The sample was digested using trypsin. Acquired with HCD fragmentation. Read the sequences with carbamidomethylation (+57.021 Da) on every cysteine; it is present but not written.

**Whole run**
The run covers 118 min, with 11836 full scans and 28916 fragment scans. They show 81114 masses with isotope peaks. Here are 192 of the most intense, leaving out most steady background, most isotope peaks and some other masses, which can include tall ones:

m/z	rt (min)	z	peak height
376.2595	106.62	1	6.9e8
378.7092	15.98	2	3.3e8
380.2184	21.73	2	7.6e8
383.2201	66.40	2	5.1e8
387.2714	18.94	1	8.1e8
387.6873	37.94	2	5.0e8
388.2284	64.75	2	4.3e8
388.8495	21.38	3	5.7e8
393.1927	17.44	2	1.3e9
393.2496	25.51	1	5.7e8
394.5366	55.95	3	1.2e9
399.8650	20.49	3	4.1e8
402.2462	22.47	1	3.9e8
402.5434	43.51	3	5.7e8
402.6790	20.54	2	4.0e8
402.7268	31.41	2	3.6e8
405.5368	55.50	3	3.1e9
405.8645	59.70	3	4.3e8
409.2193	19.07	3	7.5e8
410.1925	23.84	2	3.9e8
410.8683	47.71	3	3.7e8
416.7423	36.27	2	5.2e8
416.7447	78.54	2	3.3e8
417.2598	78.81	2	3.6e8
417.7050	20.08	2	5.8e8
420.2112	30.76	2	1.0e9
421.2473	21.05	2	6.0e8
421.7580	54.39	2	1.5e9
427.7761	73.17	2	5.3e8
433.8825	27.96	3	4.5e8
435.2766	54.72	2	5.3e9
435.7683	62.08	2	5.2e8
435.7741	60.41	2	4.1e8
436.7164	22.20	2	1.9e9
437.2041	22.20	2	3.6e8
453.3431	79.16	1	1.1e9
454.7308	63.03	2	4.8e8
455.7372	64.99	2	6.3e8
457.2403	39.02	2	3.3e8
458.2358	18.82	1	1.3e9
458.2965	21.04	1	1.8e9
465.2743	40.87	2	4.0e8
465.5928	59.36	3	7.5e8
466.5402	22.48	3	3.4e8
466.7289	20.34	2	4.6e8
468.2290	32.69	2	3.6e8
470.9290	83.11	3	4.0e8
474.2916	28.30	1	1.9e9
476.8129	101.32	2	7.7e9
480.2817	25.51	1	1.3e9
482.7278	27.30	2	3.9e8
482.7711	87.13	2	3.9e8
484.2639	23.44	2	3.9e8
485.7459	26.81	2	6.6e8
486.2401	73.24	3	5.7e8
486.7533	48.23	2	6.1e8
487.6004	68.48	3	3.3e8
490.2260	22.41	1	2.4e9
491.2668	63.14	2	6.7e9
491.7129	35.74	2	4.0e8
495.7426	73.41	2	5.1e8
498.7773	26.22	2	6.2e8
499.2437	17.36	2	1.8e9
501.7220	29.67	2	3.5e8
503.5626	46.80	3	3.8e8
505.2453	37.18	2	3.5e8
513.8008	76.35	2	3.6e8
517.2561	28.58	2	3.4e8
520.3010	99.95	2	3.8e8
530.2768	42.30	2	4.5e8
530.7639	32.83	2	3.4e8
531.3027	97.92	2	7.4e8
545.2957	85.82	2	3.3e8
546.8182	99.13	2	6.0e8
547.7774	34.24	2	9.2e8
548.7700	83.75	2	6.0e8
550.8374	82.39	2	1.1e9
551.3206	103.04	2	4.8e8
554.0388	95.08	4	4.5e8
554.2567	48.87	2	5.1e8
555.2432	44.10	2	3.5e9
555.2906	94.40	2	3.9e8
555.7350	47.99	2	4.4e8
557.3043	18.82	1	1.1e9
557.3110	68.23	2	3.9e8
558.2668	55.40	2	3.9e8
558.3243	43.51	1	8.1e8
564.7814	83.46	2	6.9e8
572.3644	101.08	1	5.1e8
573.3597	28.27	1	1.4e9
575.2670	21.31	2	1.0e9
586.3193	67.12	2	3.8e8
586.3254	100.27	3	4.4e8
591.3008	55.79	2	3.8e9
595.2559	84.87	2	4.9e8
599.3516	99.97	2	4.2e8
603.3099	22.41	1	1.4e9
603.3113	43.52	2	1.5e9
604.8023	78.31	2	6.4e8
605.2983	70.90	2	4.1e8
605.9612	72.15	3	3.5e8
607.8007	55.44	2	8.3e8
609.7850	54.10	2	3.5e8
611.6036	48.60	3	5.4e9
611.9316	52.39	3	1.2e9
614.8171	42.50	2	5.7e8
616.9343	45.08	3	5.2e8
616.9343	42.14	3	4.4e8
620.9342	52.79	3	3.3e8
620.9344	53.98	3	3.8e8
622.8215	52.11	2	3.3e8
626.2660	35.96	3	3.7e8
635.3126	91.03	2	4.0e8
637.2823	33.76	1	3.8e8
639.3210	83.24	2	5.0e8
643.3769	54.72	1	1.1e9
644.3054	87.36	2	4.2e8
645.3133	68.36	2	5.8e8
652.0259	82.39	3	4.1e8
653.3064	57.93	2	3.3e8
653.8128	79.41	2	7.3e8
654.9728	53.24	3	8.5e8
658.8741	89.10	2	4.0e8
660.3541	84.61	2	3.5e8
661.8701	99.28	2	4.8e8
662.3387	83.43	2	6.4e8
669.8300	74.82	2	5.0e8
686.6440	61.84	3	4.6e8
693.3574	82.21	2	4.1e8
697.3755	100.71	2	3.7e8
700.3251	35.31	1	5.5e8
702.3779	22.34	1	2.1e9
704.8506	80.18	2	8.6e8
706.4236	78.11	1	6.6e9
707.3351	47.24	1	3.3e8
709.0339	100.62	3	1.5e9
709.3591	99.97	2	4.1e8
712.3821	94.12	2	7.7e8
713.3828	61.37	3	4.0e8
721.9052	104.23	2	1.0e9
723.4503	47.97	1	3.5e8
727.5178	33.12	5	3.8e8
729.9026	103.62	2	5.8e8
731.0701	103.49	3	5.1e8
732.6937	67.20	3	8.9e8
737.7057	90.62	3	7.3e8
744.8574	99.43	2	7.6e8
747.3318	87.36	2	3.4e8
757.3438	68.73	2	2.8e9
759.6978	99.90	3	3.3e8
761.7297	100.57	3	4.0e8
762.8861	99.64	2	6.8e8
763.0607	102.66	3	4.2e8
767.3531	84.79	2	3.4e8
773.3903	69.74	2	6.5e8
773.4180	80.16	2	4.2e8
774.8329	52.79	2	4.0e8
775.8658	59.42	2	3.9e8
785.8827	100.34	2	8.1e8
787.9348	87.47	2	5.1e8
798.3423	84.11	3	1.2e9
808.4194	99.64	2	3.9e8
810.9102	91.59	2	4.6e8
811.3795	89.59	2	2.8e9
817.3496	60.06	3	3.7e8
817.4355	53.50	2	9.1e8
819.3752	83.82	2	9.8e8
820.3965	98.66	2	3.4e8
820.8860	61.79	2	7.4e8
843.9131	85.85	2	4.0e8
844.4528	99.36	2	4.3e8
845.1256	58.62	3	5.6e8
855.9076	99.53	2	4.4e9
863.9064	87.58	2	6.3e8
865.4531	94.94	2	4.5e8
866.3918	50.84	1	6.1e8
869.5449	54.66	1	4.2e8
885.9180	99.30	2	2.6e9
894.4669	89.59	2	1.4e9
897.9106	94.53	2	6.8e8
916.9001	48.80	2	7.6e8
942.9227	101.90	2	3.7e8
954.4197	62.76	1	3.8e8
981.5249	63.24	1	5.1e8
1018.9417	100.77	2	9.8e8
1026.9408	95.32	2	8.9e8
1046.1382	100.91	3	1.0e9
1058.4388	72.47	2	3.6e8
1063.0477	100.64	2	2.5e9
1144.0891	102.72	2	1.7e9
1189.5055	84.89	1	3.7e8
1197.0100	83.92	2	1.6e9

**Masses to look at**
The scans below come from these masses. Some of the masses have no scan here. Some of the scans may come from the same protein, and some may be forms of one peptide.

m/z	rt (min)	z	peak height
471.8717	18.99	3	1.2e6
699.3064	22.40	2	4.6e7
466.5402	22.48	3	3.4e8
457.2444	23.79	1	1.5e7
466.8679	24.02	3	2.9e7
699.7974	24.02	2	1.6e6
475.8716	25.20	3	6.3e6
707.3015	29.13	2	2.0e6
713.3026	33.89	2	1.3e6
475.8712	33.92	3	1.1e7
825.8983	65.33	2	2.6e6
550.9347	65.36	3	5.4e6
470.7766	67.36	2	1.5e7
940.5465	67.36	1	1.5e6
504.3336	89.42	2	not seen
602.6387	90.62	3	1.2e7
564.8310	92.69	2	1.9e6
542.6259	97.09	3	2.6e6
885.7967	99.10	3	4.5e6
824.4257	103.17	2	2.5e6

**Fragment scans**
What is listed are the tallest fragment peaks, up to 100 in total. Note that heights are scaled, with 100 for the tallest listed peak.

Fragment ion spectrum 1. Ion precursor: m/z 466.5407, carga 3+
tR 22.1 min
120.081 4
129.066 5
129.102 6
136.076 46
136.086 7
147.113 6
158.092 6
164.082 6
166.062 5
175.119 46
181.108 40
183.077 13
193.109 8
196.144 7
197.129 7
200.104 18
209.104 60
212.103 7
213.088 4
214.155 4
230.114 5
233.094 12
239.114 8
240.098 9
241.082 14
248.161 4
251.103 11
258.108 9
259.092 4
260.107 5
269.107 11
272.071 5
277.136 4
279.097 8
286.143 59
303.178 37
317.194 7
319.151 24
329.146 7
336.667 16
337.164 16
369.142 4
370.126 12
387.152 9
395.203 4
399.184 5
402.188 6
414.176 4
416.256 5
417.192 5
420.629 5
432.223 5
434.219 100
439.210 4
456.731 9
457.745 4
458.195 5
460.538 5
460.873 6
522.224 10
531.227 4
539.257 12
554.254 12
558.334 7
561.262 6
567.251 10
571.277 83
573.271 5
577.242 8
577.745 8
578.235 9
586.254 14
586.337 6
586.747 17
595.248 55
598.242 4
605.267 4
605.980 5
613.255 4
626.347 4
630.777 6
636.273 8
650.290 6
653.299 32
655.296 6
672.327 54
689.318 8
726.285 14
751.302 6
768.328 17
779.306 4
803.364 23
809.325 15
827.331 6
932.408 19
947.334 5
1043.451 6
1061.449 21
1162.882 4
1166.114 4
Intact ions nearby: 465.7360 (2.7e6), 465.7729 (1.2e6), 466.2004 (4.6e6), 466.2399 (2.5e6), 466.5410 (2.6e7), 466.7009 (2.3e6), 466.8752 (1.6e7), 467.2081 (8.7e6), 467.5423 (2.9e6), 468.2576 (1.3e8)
Matched peaks:
y1 +R: 175.12
y2 +Q: 303.18
y3 +M: 434.22
y4 +H: 571.28
y4(2+): 286.14
y5 +T: 672.33
y5(2+): 336.67
y6 +M: 803.36
y6(2+): 402.19
y7 +E: 932.41
y8 +E: 1061.45
y8(2+): 531.23
y10(2+) +AQ: 630.78
b2 +HA: 209.10
b3 +Q: 337.16
b5 +EE: 595.25
b6 +M: 726.29
b7 +T: 827.33
b7(2+): 414.18
y1-17: 158.09
y3-17: 417.19
y4-17: 554.25
y5-17: 655.30
y7-17(2+): 458.20
y8-18: 1043.45
y8-18(2+): 522.22
y9-18(2+): 586.25
y9-17(2+): 586.75
b3-18: 319.15
b5-18: 577.24
b7-18: 809.33
a2: 181.11
a5: 567.25
parent-18(3+): 460.54
AQ internal: 200.10
QE-28 internal: 230.11
MT internal: 233.09
TH internal: 239.11
QE-18 internal: 240.10
EE-18 internal: 241.08
QE internal: 258.11
EE internal: 259.09
MQ internal: 260.11
HM internal: 269.11
AQE internal: 329.15
QEE-18 internal: 369.14
QEE internal: 387.15
parent-18(3+) 13C: 460.87
Best match: HAQEEMTHMQR 0.99

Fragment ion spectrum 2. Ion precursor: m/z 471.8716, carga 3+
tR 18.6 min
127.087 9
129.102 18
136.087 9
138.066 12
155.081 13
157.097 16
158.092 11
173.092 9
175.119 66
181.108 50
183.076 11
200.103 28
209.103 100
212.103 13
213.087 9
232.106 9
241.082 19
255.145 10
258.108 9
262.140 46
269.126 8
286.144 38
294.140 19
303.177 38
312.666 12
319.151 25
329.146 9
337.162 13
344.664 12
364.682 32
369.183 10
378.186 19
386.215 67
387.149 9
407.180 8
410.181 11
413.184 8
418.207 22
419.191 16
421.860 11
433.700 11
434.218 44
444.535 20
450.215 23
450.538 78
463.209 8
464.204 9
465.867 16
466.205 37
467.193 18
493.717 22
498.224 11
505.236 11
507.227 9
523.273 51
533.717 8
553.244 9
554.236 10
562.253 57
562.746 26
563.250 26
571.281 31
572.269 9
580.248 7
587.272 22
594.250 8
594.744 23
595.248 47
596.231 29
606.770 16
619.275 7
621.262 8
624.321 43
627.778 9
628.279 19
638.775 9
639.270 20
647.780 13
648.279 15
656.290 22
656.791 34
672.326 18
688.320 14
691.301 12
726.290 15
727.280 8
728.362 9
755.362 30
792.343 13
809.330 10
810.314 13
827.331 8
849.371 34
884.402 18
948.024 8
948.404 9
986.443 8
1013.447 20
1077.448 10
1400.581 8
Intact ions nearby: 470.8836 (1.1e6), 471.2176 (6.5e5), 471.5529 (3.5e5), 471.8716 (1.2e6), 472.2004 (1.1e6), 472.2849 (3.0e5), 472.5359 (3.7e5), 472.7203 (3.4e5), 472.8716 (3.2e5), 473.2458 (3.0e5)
Against scan 1, the neutral mass is about 15.99 Da heavier. The peaks in common include that scan's b2, b3, b5, b6, b7, y1 and y2. Moved by the same mass, divided by the ion's charge: scan 1's y3 to 450.22, y4 to 587.27, y4(2+) to 294.14, y5 to 688.32, y5(2+) to 344.66.
Matched peaks:
y1 +R: 175.12
y2 +Q: 303.18
y3 +M[Oxidation]: 450.22
y4 +H: 587.27
y4(2+): 294.14
y5 +T: 688.32
y5(2+): 344.66
y6(2+) +M: 410.18
y7 +E: 948.40
y8 +E: 1077.45
y10(2+) +AQ: 638.78
b2 +HA: 209.10
b3 +Q: 337.16
b4 +E: 466.21
b5 +E: 595.25
b6 +M: 726.29
b7 +T: 827.33
y1-17: 158.09
y3-64: 386.22
y4-64: 523.27
y4-64(2+): 262.14
y5-64: 624.32
y5-64(2+): 312.67
y6-64: 755.36
y6-64(2+): 378.19
y7-64: 884.40
y8-64: 1013.45
y9-18(2+): 594.25
y9-17(2+): 594.74
b3-18: 319.15
b7-18: 809.33
b7-17: 810.31
a2: 181.11
parent-64(3+): 450.54
parent-18(3+): 465.87
AQE internal: 329.15
QEE internal: 387.15
Best match: HAQEEMTHM[Oxidation]QR 0.98

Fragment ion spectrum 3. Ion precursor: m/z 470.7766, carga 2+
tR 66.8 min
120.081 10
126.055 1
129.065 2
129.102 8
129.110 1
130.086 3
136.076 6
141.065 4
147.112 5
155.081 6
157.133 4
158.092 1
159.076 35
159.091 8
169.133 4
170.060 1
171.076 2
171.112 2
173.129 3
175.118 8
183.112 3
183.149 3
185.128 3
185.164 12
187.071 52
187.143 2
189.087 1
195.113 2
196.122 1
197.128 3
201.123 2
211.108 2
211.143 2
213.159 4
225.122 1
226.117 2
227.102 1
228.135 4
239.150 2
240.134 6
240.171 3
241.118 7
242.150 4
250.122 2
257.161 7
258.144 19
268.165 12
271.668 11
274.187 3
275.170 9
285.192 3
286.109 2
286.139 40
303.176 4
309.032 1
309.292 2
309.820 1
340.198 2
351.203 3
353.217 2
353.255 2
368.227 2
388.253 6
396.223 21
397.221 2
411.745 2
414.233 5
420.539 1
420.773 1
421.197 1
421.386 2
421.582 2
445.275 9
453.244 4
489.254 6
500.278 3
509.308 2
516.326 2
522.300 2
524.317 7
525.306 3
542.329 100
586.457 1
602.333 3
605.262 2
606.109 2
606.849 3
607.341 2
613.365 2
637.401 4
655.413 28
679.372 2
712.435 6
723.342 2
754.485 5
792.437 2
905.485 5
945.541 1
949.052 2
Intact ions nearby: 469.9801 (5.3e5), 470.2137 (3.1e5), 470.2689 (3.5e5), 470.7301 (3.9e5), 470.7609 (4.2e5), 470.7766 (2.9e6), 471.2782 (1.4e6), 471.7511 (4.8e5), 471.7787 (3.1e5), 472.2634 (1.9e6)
Matched peaks:
y1 +K: 147.11
y2 +Q: 275.17
y3 +I: 388.25
y4 +G: 445.28
y5 +P: 542.33
y5(2+): 271.67
y6 +I: 655.41
y7 +V: 754.49
b2 +DA: 187.07
b3 +V: 286.14
y1-18: 129.10
y1-17: 130.09
y2-18: 257.16
y5-17: 525.31
a2: 159.08
a3: 258.14
PG internal: 155.08
AV internal: 171.11
IP-28 internal: 183.15
VI-28 internal: 185.16
IP internal: 211.14
VI internal: 213.16
IQ internal: 242.15
IPG internal: 268.17
PGIQ internal: 396.22
Best match: DAVIPGIQK 0.99

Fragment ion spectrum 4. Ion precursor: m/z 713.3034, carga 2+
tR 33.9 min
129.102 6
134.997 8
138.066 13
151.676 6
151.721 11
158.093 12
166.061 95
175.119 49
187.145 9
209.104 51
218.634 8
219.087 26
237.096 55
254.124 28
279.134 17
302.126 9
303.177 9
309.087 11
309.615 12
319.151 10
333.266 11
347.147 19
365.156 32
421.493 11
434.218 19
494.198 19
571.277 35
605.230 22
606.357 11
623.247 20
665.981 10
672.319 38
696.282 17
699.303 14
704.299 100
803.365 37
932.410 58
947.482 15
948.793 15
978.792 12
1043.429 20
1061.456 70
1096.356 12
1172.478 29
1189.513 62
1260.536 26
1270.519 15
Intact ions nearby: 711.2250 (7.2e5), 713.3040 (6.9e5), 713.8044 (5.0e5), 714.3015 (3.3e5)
Relative to scan 1, the neutral mass is about 27.99 Da heavier. The peaks in common include scan 1's y1, y2, y3, y4, y5, y6, y7 and y8. Moved by the same mass: that scan's b2 to 237.10, b3 to 365.16, b5 to 623.25.
Matched peaks:
y1 +R: 175.12
y2 +Q: 303.18
y3 +M: 434.22
y4 +H: 571.28
y5 +T: 672.32
y6 +M: 803.37
y7 +E: 932.41
y8 +E: 1061.46
y9 +Q: 1189.51
y10 +A: 1260.54
b1 +[Formyl]-H: 166.06
b2 +A: 237.10
b3 +Q: 365.16
b4 +E: 494.20
b5 +E: 623.25
y1-17: 158.09
y8-18: 1043.43
y9-17: 1172.48
b2-18: 219.09
b3-18: 347.15
b5-18: 605.23
a1: 138.07
a2: 209.10
parent-18(2+): 704.30
Best match: [Formyl]-HAQEEMTHMQR 0.90

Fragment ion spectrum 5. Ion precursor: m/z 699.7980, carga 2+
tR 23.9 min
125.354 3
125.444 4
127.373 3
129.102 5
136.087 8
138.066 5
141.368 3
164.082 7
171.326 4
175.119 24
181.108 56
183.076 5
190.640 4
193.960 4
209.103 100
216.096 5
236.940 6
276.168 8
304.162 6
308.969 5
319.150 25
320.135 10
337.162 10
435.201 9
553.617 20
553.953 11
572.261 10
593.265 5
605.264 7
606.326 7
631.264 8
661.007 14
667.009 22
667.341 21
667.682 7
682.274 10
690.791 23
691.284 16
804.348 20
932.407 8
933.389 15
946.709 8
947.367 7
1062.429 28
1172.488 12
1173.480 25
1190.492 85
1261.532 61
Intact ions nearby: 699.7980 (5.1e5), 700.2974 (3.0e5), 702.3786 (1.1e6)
Relative to scan 1, this peptide measures about 0.98 Da heavier. Shared peaks include scan 1's b2, b3 and y1. Moved by the same mass: that scan's y2 to 304.16, y3 to 435.20, y4 to 572.26, y6 to 804.35, y7 to 933.39.
Matched peaks:
y1 +R: 175.12
y2 +Q[Deamidated]: 304.16
y3 +M: 435.20
y4 +H: 572.26
y6 +MT: 804.35
y7 +E: 933.39
y8 +E: 1062.43
y9 +Q: 1190.49
y10 +A: 1261.53
y10(2+): 631.26
b2 +HA: 209.10
b3 +Q: 337.16
y9-18: 1172.49
b3-18: 319.15
b3-17: 320.14
b8-17: 947.37
a2: 181.11
parent-18(2+): 690.79
parent-17(2+): 691.28
Best match: HAQEEMTHMQ[Deamidated]R 0.99

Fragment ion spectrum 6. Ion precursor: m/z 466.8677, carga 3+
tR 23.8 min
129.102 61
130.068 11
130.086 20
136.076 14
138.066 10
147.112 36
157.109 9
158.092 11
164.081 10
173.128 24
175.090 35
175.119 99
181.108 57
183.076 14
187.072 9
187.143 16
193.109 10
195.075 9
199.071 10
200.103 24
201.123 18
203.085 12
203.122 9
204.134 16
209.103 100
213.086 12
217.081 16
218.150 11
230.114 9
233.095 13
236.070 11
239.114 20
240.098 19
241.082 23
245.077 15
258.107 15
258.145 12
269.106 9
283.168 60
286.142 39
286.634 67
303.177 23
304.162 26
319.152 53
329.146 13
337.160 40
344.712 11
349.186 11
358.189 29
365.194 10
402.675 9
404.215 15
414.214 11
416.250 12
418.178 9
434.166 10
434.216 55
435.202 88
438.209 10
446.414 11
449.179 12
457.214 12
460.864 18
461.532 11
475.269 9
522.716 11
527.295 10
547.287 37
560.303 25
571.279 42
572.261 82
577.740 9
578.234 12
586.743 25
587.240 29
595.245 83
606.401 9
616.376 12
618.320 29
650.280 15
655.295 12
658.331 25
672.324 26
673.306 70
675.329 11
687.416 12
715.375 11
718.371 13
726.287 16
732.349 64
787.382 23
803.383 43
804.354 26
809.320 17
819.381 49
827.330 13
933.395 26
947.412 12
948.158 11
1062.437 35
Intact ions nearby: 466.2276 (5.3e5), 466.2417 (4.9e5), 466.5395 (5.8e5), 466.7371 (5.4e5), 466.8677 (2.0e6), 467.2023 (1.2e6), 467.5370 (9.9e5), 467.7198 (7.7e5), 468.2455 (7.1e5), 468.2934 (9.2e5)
Same neutral mass as scan 5, at another charge and at about the same time. Recurring here: that scan's b3, y1, y2, y3, y4, y6, y7 and y8.
Matched peaks:
y1 +R: 175.12
y2 +Q[Deamidated]: 304.16
y3 +M: 435.20
y4 +H: 572.26
y4(2+): 286.63
y5 +T: 673.31
y6 +M: 804.35
y6(2+): 402.68
y7 +E: 933.40
y8 +E: 1062.44
b2 +HA: 209.10
b3 +Q: 337.16
b5 +EE: 595.25
b6 +M: 726.29
b7 +T: 827.33
y1-18: 157.11
y1-17: 158.09
y3-17: 418.18
y5-18: 655.30
y8-18(2+): 522.72
y9-18(2+): 586.74
y9-17(2+): 587.24
b3-18: 319.15
b4-17: 449.18
b7-18: 809.32
a2: 181.11
parent-18(3+): 460.86
AQ internal: 200.10
QE-28 internal: 230.11
MT internal: 233.10
TH internal: 239.11
QE-18 internal: 240.10
QE internal: 258.11
HM internal: 269.11
AQE internal: 329.15
Best match: HAQEEMTHMQ[Deamidated]R 0.98

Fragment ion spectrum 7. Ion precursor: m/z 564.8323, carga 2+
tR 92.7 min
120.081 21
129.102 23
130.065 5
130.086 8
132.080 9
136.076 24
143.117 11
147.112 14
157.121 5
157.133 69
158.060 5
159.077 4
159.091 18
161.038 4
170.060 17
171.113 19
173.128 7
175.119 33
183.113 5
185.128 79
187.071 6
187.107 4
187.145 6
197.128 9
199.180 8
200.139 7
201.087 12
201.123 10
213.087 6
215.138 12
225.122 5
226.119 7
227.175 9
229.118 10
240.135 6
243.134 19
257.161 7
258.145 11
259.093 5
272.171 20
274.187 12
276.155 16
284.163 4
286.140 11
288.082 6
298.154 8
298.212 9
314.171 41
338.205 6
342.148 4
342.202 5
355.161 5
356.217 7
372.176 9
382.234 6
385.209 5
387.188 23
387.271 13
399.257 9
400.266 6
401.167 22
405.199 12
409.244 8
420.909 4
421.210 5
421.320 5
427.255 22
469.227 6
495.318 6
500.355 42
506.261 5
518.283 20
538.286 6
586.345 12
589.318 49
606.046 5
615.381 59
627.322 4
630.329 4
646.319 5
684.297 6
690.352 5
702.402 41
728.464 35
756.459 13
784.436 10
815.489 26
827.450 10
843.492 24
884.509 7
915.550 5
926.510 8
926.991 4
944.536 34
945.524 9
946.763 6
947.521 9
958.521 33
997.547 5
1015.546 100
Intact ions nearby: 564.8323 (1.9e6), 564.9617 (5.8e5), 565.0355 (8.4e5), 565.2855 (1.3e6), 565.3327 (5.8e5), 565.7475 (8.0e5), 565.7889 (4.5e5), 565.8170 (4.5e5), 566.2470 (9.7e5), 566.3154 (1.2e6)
Matched peaks:
y1 +K: 147.11
y2 +E: 276.16
y3 +E: 405.20
y4 +L: 518.28
y5 +A: 589.32
y6 +L: 702.40
y7 +L: 815.49
y8 +E: 944.54
b2 +LA: 185.13
b3 +E: 314.17
b4 +L: 427.26
y1-18: 129.10
y1-17: 130.09
y2-18: 258.15
y3-18: 387.19
y9-18: 997.55
b4-18: 409.24
a2: 157.13
a4: 399.26
LLA internal: 298.21
ELL-18 internal: 338.21
ELL internal: 356.22
LEE internal: 372.18
Best match: LAELLALEEK 0.90
Likely also present: LGDDIDLIVR (2+), giving b2 171.11, y1 175.12, y2 274.19, b3 286.14, y3 387.27, b4 401.17, y4 500.36, y5 615.38, y6 728.46, y7 843.49, y8 958.52, y9 1015.55

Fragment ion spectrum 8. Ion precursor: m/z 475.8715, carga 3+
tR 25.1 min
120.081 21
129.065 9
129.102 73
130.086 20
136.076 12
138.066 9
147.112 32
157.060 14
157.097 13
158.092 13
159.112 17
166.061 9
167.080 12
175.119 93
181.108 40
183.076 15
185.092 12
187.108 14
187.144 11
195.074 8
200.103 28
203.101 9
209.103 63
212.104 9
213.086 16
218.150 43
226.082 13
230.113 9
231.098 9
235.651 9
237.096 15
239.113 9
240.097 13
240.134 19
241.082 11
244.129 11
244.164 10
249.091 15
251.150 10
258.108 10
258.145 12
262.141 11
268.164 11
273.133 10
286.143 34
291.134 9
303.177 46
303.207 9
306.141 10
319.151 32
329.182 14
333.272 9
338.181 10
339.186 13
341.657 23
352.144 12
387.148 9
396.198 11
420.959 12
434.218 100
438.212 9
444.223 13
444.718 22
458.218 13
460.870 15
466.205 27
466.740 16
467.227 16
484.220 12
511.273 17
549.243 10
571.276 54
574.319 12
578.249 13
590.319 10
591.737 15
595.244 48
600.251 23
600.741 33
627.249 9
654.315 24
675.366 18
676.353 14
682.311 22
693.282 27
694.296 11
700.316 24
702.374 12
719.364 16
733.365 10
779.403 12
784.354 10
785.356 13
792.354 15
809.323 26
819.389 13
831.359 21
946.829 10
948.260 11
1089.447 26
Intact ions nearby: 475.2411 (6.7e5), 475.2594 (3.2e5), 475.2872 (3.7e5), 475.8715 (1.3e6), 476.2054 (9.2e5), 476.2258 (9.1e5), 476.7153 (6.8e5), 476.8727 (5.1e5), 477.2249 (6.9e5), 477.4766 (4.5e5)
The same neutral mass as scan 4, at another charge, but 9 min earlier. A modification may sit on another residue here, which would move the fragments between the two sites. The peaks in common include scan 4's y1, y2, y3 and y4.
Matched peaks:
y1 +R: 175.12
y2 +Q: 303.18
y3 +M: 434.22
y4 +H: 571.28
y4(2+): 286.14
y5 +T[Formyl]: 700.32
y6 +M: 831.36
y8 +EE: 1089.45
b2 +HA: 209.10
b4 +QE: 466.21
b5 +E: 595.24
y1-17: 158.09
y5-18: 682.31
y5-18(2+): 341.66
y9-18(2+): 600.25
y9-17(2+): 600.74
b3-18: 319.15
a2: 181.11
a4: 438.21
QEE internal: 387.15
Best match: HAQEEMT[Formyl]HMQR 0.90

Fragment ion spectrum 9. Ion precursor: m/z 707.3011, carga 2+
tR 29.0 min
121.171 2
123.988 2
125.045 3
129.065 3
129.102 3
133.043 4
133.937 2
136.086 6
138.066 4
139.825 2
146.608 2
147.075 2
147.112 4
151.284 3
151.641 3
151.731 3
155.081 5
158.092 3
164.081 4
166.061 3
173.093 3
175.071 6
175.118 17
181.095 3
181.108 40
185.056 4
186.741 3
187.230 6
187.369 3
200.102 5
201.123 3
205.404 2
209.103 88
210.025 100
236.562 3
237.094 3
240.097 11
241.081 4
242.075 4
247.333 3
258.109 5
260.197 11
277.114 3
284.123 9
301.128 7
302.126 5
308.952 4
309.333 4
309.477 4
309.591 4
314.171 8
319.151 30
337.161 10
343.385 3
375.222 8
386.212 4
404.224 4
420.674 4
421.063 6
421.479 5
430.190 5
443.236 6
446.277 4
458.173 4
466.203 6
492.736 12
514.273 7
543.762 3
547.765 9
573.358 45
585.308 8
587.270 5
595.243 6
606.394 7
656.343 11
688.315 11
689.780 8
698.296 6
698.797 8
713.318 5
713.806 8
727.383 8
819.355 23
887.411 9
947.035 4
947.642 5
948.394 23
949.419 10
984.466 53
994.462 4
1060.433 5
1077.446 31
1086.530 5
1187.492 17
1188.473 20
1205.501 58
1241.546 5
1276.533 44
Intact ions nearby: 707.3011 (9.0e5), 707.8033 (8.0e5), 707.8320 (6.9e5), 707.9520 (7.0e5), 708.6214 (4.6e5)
The same neutral mass as scan 2, at another charge, but 10 min later. The peaks in common include scan 2's b3, b4, b5, y1, y4, y5, y7 and y8.
Matched peaks:
y1 +R: 175.12
y4 +HM[Oxidation]Q: 587.27
y5 +T: 688.32
y6 +M: 819.36
y7 +E: 948.39
y8 +E: 1077.45
y9 +Q: 1205.50
y10 +A: 1276.53
b2 +HA: 209.10
b3 +Q: 337.16
b4 +E: 466.20
b5 +E: 595.24
y1-17: 158.09
y3-64: 386.21
y9-18: 1187.49
y9-17: 1188.47
b3-18: 319.15
a2: 181.11
parent-18(2+): 698.30
parent-17(2+): 698.80
AQ internal: 200.10
QE-18 internal: 240.10
QE internal: 258.11
Best match: HAQEEMTHM[Oxidation]QR 0.99

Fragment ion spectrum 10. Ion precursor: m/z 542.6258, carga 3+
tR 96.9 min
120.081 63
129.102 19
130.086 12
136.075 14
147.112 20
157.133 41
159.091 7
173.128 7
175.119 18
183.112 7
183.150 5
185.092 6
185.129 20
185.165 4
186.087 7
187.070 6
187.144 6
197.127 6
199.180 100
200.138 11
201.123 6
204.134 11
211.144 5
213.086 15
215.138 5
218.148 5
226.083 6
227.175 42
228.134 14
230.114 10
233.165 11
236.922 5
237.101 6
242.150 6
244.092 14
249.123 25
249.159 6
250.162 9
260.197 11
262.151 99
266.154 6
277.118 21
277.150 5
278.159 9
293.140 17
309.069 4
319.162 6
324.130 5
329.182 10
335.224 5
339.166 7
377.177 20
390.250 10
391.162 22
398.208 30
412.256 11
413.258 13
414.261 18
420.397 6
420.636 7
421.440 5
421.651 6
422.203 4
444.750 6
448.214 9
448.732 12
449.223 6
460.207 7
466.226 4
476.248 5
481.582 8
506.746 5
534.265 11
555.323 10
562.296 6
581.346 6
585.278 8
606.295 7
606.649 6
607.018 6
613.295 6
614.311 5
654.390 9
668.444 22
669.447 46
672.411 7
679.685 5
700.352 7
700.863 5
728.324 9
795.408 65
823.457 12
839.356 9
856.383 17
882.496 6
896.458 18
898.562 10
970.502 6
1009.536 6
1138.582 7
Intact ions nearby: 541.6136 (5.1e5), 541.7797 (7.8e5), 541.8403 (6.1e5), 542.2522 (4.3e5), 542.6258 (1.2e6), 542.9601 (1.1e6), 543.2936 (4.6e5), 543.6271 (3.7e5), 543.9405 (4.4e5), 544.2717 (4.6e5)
Matched peaks:
y1 +R: 175.12
y2 +S: 262.15
y3 +N[Deamidated]: 377.18
y4 +A: 448.21
y5 +H: 585.28
y5(2+): 293.14
y7 +PL: 795.41
y7(2+): 398.21
y8 +T: 896.46
y8(2+): 448.73
y9 +L: 1009.54
y10(2+) +N: 562.30
y12(2+) +FE: 700.35
b2 +IL: 227.18
a2: 199.18
HAN[Deamidated] internal: 324.13
NLT internal: 329.18
FEN internal: 391.16
PLHAN[Deamidated] internal: 534.27
F immonium: 120.08
Best match: ILFENLTPLHAN[Deamidated]SR 0.99

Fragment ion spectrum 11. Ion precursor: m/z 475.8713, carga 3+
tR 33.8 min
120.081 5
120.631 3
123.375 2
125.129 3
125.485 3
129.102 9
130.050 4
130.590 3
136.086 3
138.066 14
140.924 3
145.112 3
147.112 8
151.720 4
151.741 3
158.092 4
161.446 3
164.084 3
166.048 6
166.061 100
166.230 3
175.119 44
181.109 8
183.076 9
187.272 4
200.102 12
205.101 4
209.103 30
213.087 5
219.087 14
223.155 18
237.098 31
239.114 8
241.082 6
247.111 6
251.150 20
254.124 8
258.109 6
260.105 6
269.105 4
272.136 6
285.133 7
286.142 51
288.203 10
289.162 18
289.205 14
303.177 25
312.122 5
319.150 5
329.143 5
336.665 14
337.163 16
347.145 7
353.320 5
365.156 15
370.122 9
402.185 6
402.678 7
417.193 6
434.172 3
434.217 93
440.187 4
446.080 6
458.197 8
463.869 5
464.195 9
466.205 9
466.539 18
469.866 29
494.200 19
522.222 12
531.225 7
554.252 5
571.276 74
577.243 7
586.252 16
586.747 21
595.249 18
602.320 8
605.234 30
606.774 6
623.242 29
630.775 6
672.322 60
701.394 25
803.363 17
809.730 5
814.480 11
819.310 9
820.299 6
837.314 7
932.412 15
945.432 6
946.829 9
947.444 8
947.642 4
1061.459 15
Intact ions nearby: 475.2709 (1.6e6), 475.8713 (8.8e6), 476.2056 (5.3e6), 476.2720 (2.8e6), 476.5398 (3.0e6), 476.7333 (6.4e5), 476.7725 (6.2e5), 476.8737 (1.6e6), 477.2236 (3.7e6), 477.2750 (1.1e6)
Same neutral mass as scan 4, in a different charge state and at about the same time. Recurring here: scan 4's y1, y2, y3, y4, y5, y6, y7 and y8.
Matched peaks:
y1 +R: 175.12
y2 +Q: 303.18
y3 +M: 434.22
y4 +H: 571.28
y4(2+): 286.14
y5 +T: 672.32
y5(2+): 336.67
y6 +M: 803.36
y6(2+): 402.19
y7 +E: 932.41
y8 +E: 1061.46
y8(2+): 531.23
y10(2+) +AQ: 630.78
b1 +[Formyl]-H: 166.06
b2 +A: 237.10
b3 +Q: 365.16
b4 +E: 494.20
b5 +E: 623.24
b5(2+): 312.12
y1-17: 158.09
y3-17: 417.19
y4-17: 554.25
y7-17(2+): 458.20
y8-18(2+): 522.22
y9-18(2+): 586.25
y9-17(2+): 586.75
b2-18: 219.09
b3-18: 347.15
b5-18: 605.23
b7-18: 837.31
a1: 138.07
a2: 209.10
a3: 337.16
a4: 466.21
a5: 595.25
parent-18(3+): 469.87
AQ internal: 200.10
TH internal: 239.11
QE internal: 258.11
MQ internal: 260.11
HM internal: 269.11
AQE internal: 329.14
Best match: [Formyl]-HAQEEMTHMQR 0.90

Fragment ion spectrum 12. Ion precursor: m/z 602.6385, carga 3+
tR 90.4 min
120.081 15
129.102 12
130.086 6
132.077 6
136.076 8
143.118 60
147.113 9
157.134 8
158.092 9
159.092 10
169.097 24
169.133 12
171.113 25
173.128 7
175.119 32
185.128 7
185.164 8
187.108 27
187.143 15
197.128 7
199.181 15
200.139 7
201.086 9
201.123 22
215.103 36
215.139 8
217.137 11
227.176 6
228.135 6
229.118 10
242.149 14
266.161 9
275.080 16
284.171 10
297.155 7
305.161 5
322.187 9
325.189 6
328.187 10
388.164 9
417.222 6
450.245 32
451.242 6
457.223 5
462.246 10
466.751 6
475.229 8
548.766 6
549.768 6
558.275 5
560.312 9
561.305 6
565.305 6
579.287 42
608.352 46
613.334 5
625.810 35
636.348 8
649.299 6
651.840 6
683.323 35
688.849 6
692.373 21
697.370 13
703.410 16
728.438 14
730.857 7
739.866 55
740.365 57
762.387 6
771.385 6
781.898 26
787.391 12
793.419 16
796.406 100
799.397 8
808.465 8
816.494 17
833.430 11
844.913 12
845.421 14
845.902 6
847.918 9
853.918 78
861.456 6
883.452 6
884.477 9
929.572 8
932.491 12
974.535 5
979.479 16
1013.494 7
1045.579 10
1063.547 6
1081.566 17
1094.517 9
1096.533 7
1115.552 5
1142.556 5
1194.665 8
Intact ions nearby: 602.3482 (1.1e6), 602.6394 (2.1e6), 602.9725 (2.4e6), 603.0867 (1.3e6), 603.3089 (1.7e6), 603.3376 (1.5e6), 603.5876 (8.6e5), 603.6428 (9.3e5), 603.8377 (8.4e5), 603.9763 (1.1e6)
Matched peaks:
y1 +R: 175.12
y2 +F: 322.19
y3 +Q: 450.25
y4 +E: 579.29
y5 +L: 692.37
y6 +T: 793.42
y8 +GE: 979.48
y9 +D: 1094.52
y10(2+) +R: 625.81
y11(2+) +D: 683.32
y12(2+) +L: 739.87
y13(2+) +L: 796.41
y14(2+) +D: 853.92
b2 +VD: 215.10
b3 +L: 328.19
b9: 1013.49
y1-17: 158.09
y2-17: 305.16
y12-18(2+): 730.86
y14-18(2+): 844.91
b10-18: 1096.53
b10-18(2+): 548.77
a2: 187.11
TL-28 internal: 187.14
TL-18 internal: 197.13
LL-28 internal: 199.18
DL-28 internal: 201.12
TL internal: 215.14
LL internal: 227.18
DL internal: 229.12
F immonium: 120.08
y12(2+) 13C: 740.37
y14-18(2+) 13C: 845.42
Best match: VDLLDRDGETLEQFR 0.99
Likely also present: GLAIQHPGTQVLIGTDSIPNLHK (4+), giving y1 147.11, b2 171.11, b3 242.15, y2 284.17, y5 608.35, y7 808.47, y10 1081.57

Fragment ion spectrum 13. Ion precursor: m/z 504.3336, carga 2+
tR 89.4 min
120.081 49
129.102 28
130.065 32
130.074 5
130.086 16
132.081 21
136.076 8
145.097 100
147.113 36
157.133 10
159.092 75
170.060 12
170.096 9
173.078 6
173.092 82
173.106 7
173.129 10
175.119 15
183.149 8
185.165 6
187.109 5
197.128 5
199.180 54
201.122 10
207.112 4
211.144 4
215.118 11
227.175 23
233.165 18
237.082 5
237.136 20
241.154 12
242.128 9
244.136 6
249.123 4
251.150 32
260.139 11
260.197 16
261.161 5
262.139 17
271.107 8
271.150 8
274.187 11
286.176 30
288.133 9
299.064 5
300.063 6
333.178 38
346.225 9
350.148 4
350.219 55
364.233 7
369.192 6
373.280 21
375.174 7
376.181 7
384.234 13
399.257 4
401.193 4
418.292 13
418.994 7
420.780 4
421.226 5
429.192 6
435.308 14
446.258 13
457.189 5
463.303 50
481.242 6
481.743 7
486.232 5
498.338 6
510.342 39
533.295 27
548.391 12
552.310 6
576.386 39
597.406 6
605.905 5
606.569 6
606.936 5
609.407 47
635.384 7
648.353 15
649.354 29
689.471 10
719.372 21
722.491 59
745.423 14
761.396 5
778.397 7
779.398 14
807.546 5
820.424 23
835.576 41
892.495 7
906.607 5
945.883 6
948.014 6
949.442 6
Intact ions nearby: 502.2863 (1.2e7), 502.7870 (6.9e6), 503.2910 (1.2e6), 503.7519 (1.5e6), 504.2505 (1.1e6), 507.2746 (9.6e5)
Matched peaks:
y1 +K: 147.11
y2 +L: 260.20
y3 +L: 373.28
y4 +H: 510.34
y5 +V: 609.41
y6 +L: 722.49
y7 +L: 835.58
y7(2+): 418.29
y8 +A: 906.61
b2 +TA: 173.09
b3 +L: 286.18
b4 +L: 399.26
b6 +VH: 635.38
y1-18: 129.10
y1-17: 130.09
a2: 145.10
LVH internal: 350.22
HLL internal: 364.23
LLVH internal: 463.30
Best match: TALLVHLLK 0.99

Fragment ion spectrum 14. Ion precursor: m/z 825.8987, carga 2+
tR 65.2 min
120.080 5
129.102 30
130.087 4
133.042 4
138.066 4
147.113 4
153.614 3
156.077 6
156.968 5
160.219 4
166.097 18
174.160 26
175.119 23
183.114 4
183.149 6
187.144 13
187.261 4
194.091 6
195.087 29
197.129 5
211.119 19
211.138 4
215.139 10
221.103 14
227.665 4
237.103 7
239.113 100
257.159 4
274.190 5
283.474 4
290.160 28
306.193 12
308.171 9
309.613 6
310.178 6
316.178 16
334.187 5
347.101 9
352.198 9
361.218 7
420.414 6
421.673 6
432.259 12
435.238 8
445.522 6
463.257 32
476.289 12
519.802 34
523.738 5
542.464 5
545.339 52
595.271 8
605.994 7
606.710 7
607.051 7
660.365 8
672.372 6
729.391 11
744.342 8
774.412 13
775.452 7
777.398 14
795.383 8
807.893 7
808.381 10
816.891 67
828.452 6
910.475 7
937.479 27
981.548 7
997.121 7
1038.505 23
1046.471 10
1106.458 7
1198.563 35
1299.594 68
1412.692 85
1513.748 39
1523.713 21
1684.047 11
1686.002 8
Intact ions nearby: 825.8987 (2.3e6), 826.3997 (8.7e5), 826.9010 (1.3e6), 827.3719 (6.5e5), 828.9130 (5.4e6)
Matched peaks:
y1 +R: 175.12
y2 +V: 274.19
y3 +S: 361.22
y4 +A: 432.26
y5 +L: 545.34
y6 +D: 660.37
y7 +N: 774.41
y8 +Y: 937.48
y9 +T: 1038.51
y10 +C: 1198.56
y11 +T: 1299.59
y12 +L: 1412.69
y13 +T: 1513.75
b2 +HT: 239.11
b3 +L: 352.20
b9: 1106.46
y2-17: 257.16
b2-18: 221.10
b3-18: 334.19
b4-18: 435.24
b5-18: 595.27
a2: 211.12
parent-18(2+): 816.89
TL-28 internal: 187.14
TL-18 internal: 197.13
TL internal: 215.14
C(cam) immonium: 133.04
Best match: HTLTCTYNDLASVR 0.99

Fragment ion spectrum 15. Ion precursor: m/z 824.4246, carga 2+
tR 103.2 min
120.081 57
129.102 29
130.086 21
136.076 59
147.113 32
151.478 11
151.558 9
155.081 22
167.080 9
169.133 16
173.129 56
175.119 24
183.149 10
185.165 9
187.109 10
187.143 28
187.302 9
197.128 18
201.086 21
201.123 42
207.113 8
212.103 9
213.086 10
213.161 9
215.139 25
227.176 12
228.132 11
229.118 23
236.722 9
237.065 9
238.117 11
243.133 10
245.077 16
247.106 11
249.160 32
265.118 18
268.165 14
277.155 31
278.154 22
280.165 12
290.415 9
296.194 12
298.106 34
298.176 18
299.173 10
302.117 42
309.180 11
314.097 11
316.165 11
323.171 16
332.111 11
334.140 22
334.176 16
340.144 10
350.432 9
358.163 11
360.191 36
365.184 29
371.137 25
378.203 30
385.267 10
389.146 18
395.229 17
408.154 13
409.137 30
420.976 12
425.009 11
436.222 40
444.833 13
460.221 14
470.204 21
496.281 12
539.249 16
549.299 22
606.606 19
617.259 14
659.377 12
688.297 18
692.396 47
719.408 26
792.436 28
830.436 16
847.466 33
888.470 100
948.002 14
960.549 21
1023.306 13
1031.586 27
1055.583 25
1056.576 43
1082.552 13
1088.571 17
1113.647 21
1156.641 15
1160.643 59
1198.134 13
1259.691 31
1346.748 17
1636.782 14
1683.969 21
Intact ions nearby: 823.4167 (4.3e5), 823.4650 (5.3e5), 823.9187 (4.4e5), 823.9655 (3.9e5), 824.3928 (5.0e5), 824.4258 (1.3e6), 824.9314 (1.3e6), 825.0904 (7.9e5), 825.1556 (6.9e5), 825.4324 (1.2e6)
Matched peaks:
y1 +K: 147.11
y2 +M: 278.15
y3 +S: 365.18
y4 +A: 436.22
y5 +I: 549.30
y7 +GI: 719.41
y8 +Q: 847.47
y9 +I: 960.55
y10 +A: 1031.59
y11 +E: 1160.64
y12 +V: 1259.69
y13 +S: 1346.75
b2 +PG: 155.08
b3 +M[Oxidation]: 302.12
b4 +S: 389.15
b6 +VE: 617.26
b7 +A: 688.30
y1-18: 129.10
y1-17: 130.09
y8-17: 830.44
b3-64: 238.12
b4-18: 371.14
b5-18: 470.20
IQG internal: 299.17
M[Oxidation]SV internal: 334.14
Best match: PGM[Oxidation]SVEAIQGIIASMK 0.98

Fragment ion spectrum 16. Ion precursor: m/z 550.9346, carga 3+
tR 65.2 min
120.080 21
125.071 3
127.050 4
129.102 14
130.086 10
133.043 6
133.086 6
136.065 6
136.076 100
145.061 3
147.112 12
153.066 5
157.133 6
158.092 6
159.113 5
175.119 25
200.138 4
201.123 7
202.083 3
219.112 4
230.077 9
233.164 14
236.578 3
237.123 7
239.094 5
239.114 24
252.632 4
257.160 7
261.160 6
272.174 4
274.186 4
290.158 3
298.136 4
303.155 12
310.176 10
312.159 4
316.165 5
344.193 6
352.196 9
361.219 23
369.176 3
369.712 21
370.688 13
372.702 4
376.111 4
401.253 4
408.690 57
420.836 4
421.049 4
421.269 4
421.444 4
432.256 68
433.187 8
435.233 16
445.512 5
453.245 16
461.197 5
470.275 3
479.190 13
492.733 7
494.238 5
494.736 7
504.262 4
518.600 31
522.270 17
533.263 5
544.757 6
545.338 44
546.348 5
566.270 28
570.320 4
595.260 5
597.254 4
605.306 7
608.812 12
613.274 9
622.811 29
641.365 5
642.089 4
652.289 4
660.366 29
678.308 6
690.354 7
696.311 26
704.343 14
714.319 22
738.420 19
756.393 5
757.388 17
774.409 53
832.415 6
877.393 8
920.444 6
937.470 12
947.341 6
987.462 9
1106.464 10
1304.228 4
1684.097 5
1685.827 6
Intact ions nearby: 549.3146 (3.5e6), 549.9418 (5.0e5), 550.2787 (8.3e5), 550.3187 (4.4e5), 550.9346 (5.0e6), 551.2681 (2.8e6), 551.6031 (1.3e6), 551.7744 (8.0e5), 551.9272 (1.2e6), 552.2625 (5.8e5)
Same neutral mass as scan 14, in a different charge state and at about the same time. Recurring here: that scan's y1, y2, y3, y4, y5, y6, y7 and y8.
Matched peaks:
y1 +R: 175.12
y2 +V: 274.19
y3 +S: 361.22
y4 +A: 432.26
y5 +L: 545.34
y6 +D: 660.37
y7 +N: 774.41
y8 +Y: 937.47
b2 +HT: 239.11
b3 +L: 352.20
b4 +T: 453.25
b5 +C: 613.27
b6 +T: 714.32
b7 +Y: 877.39
b9 +ND: 1106.46
y1-17: 158.09
y2-17: 257.16
y3-17: 344.19
y7-18: 756.39
y7-17: 757.39
y8-17: 920.44
b4-18: 435.23
b5-18: 595.26
b5-18(2+): 298.14
b6-18: 696.31
ND-28 internal: 202.08
ND internal: 230.08
C(cam) immonium: 133.04
Y immonium: 136.08
Best match: HTLTCTYNDLASVR 0.99

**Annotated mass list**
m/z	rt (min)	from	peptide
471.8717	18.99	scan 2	HAQEEMTHM[Oxidation]QR
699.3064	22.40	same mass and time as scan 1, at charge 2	HAQEEMTHMQR
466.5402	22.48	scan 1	HAQEEMTHMQR
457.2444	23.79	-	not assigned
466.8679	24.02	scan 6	HAQEEMTHMQ[Deamidated]R
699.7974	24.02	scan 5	HAQEEMTHMQ[Deamidated]R
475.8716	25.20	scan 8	HAQEEMT[Formyl]HMQR
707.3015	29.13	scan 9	HAQEEMTHM[Oxidation]QR
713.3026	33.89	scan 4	[Formyl]-HAQEEMTHMQR
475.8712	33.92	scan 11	[Formyl]-HAQEEMTHMQR
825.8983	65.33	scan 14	HTLTCTYNDLASVR
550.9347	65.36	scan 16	HTLTCTYNDLASVR
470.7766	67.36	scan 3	DAVIPGIQK
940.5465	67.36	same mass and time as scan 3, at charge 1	DAVIPGIQK
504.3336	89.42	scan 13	TALLVHLLK
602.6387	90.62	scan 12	VDLLDRDGETLEQFR
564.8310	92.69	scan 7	LAELLALEEK
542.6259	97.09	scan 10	ILFENLTPLHAN[Deamidated]SR
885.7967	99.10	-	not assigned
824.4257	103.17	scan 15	PGM[Oxidation]SVEAIQGIIASMK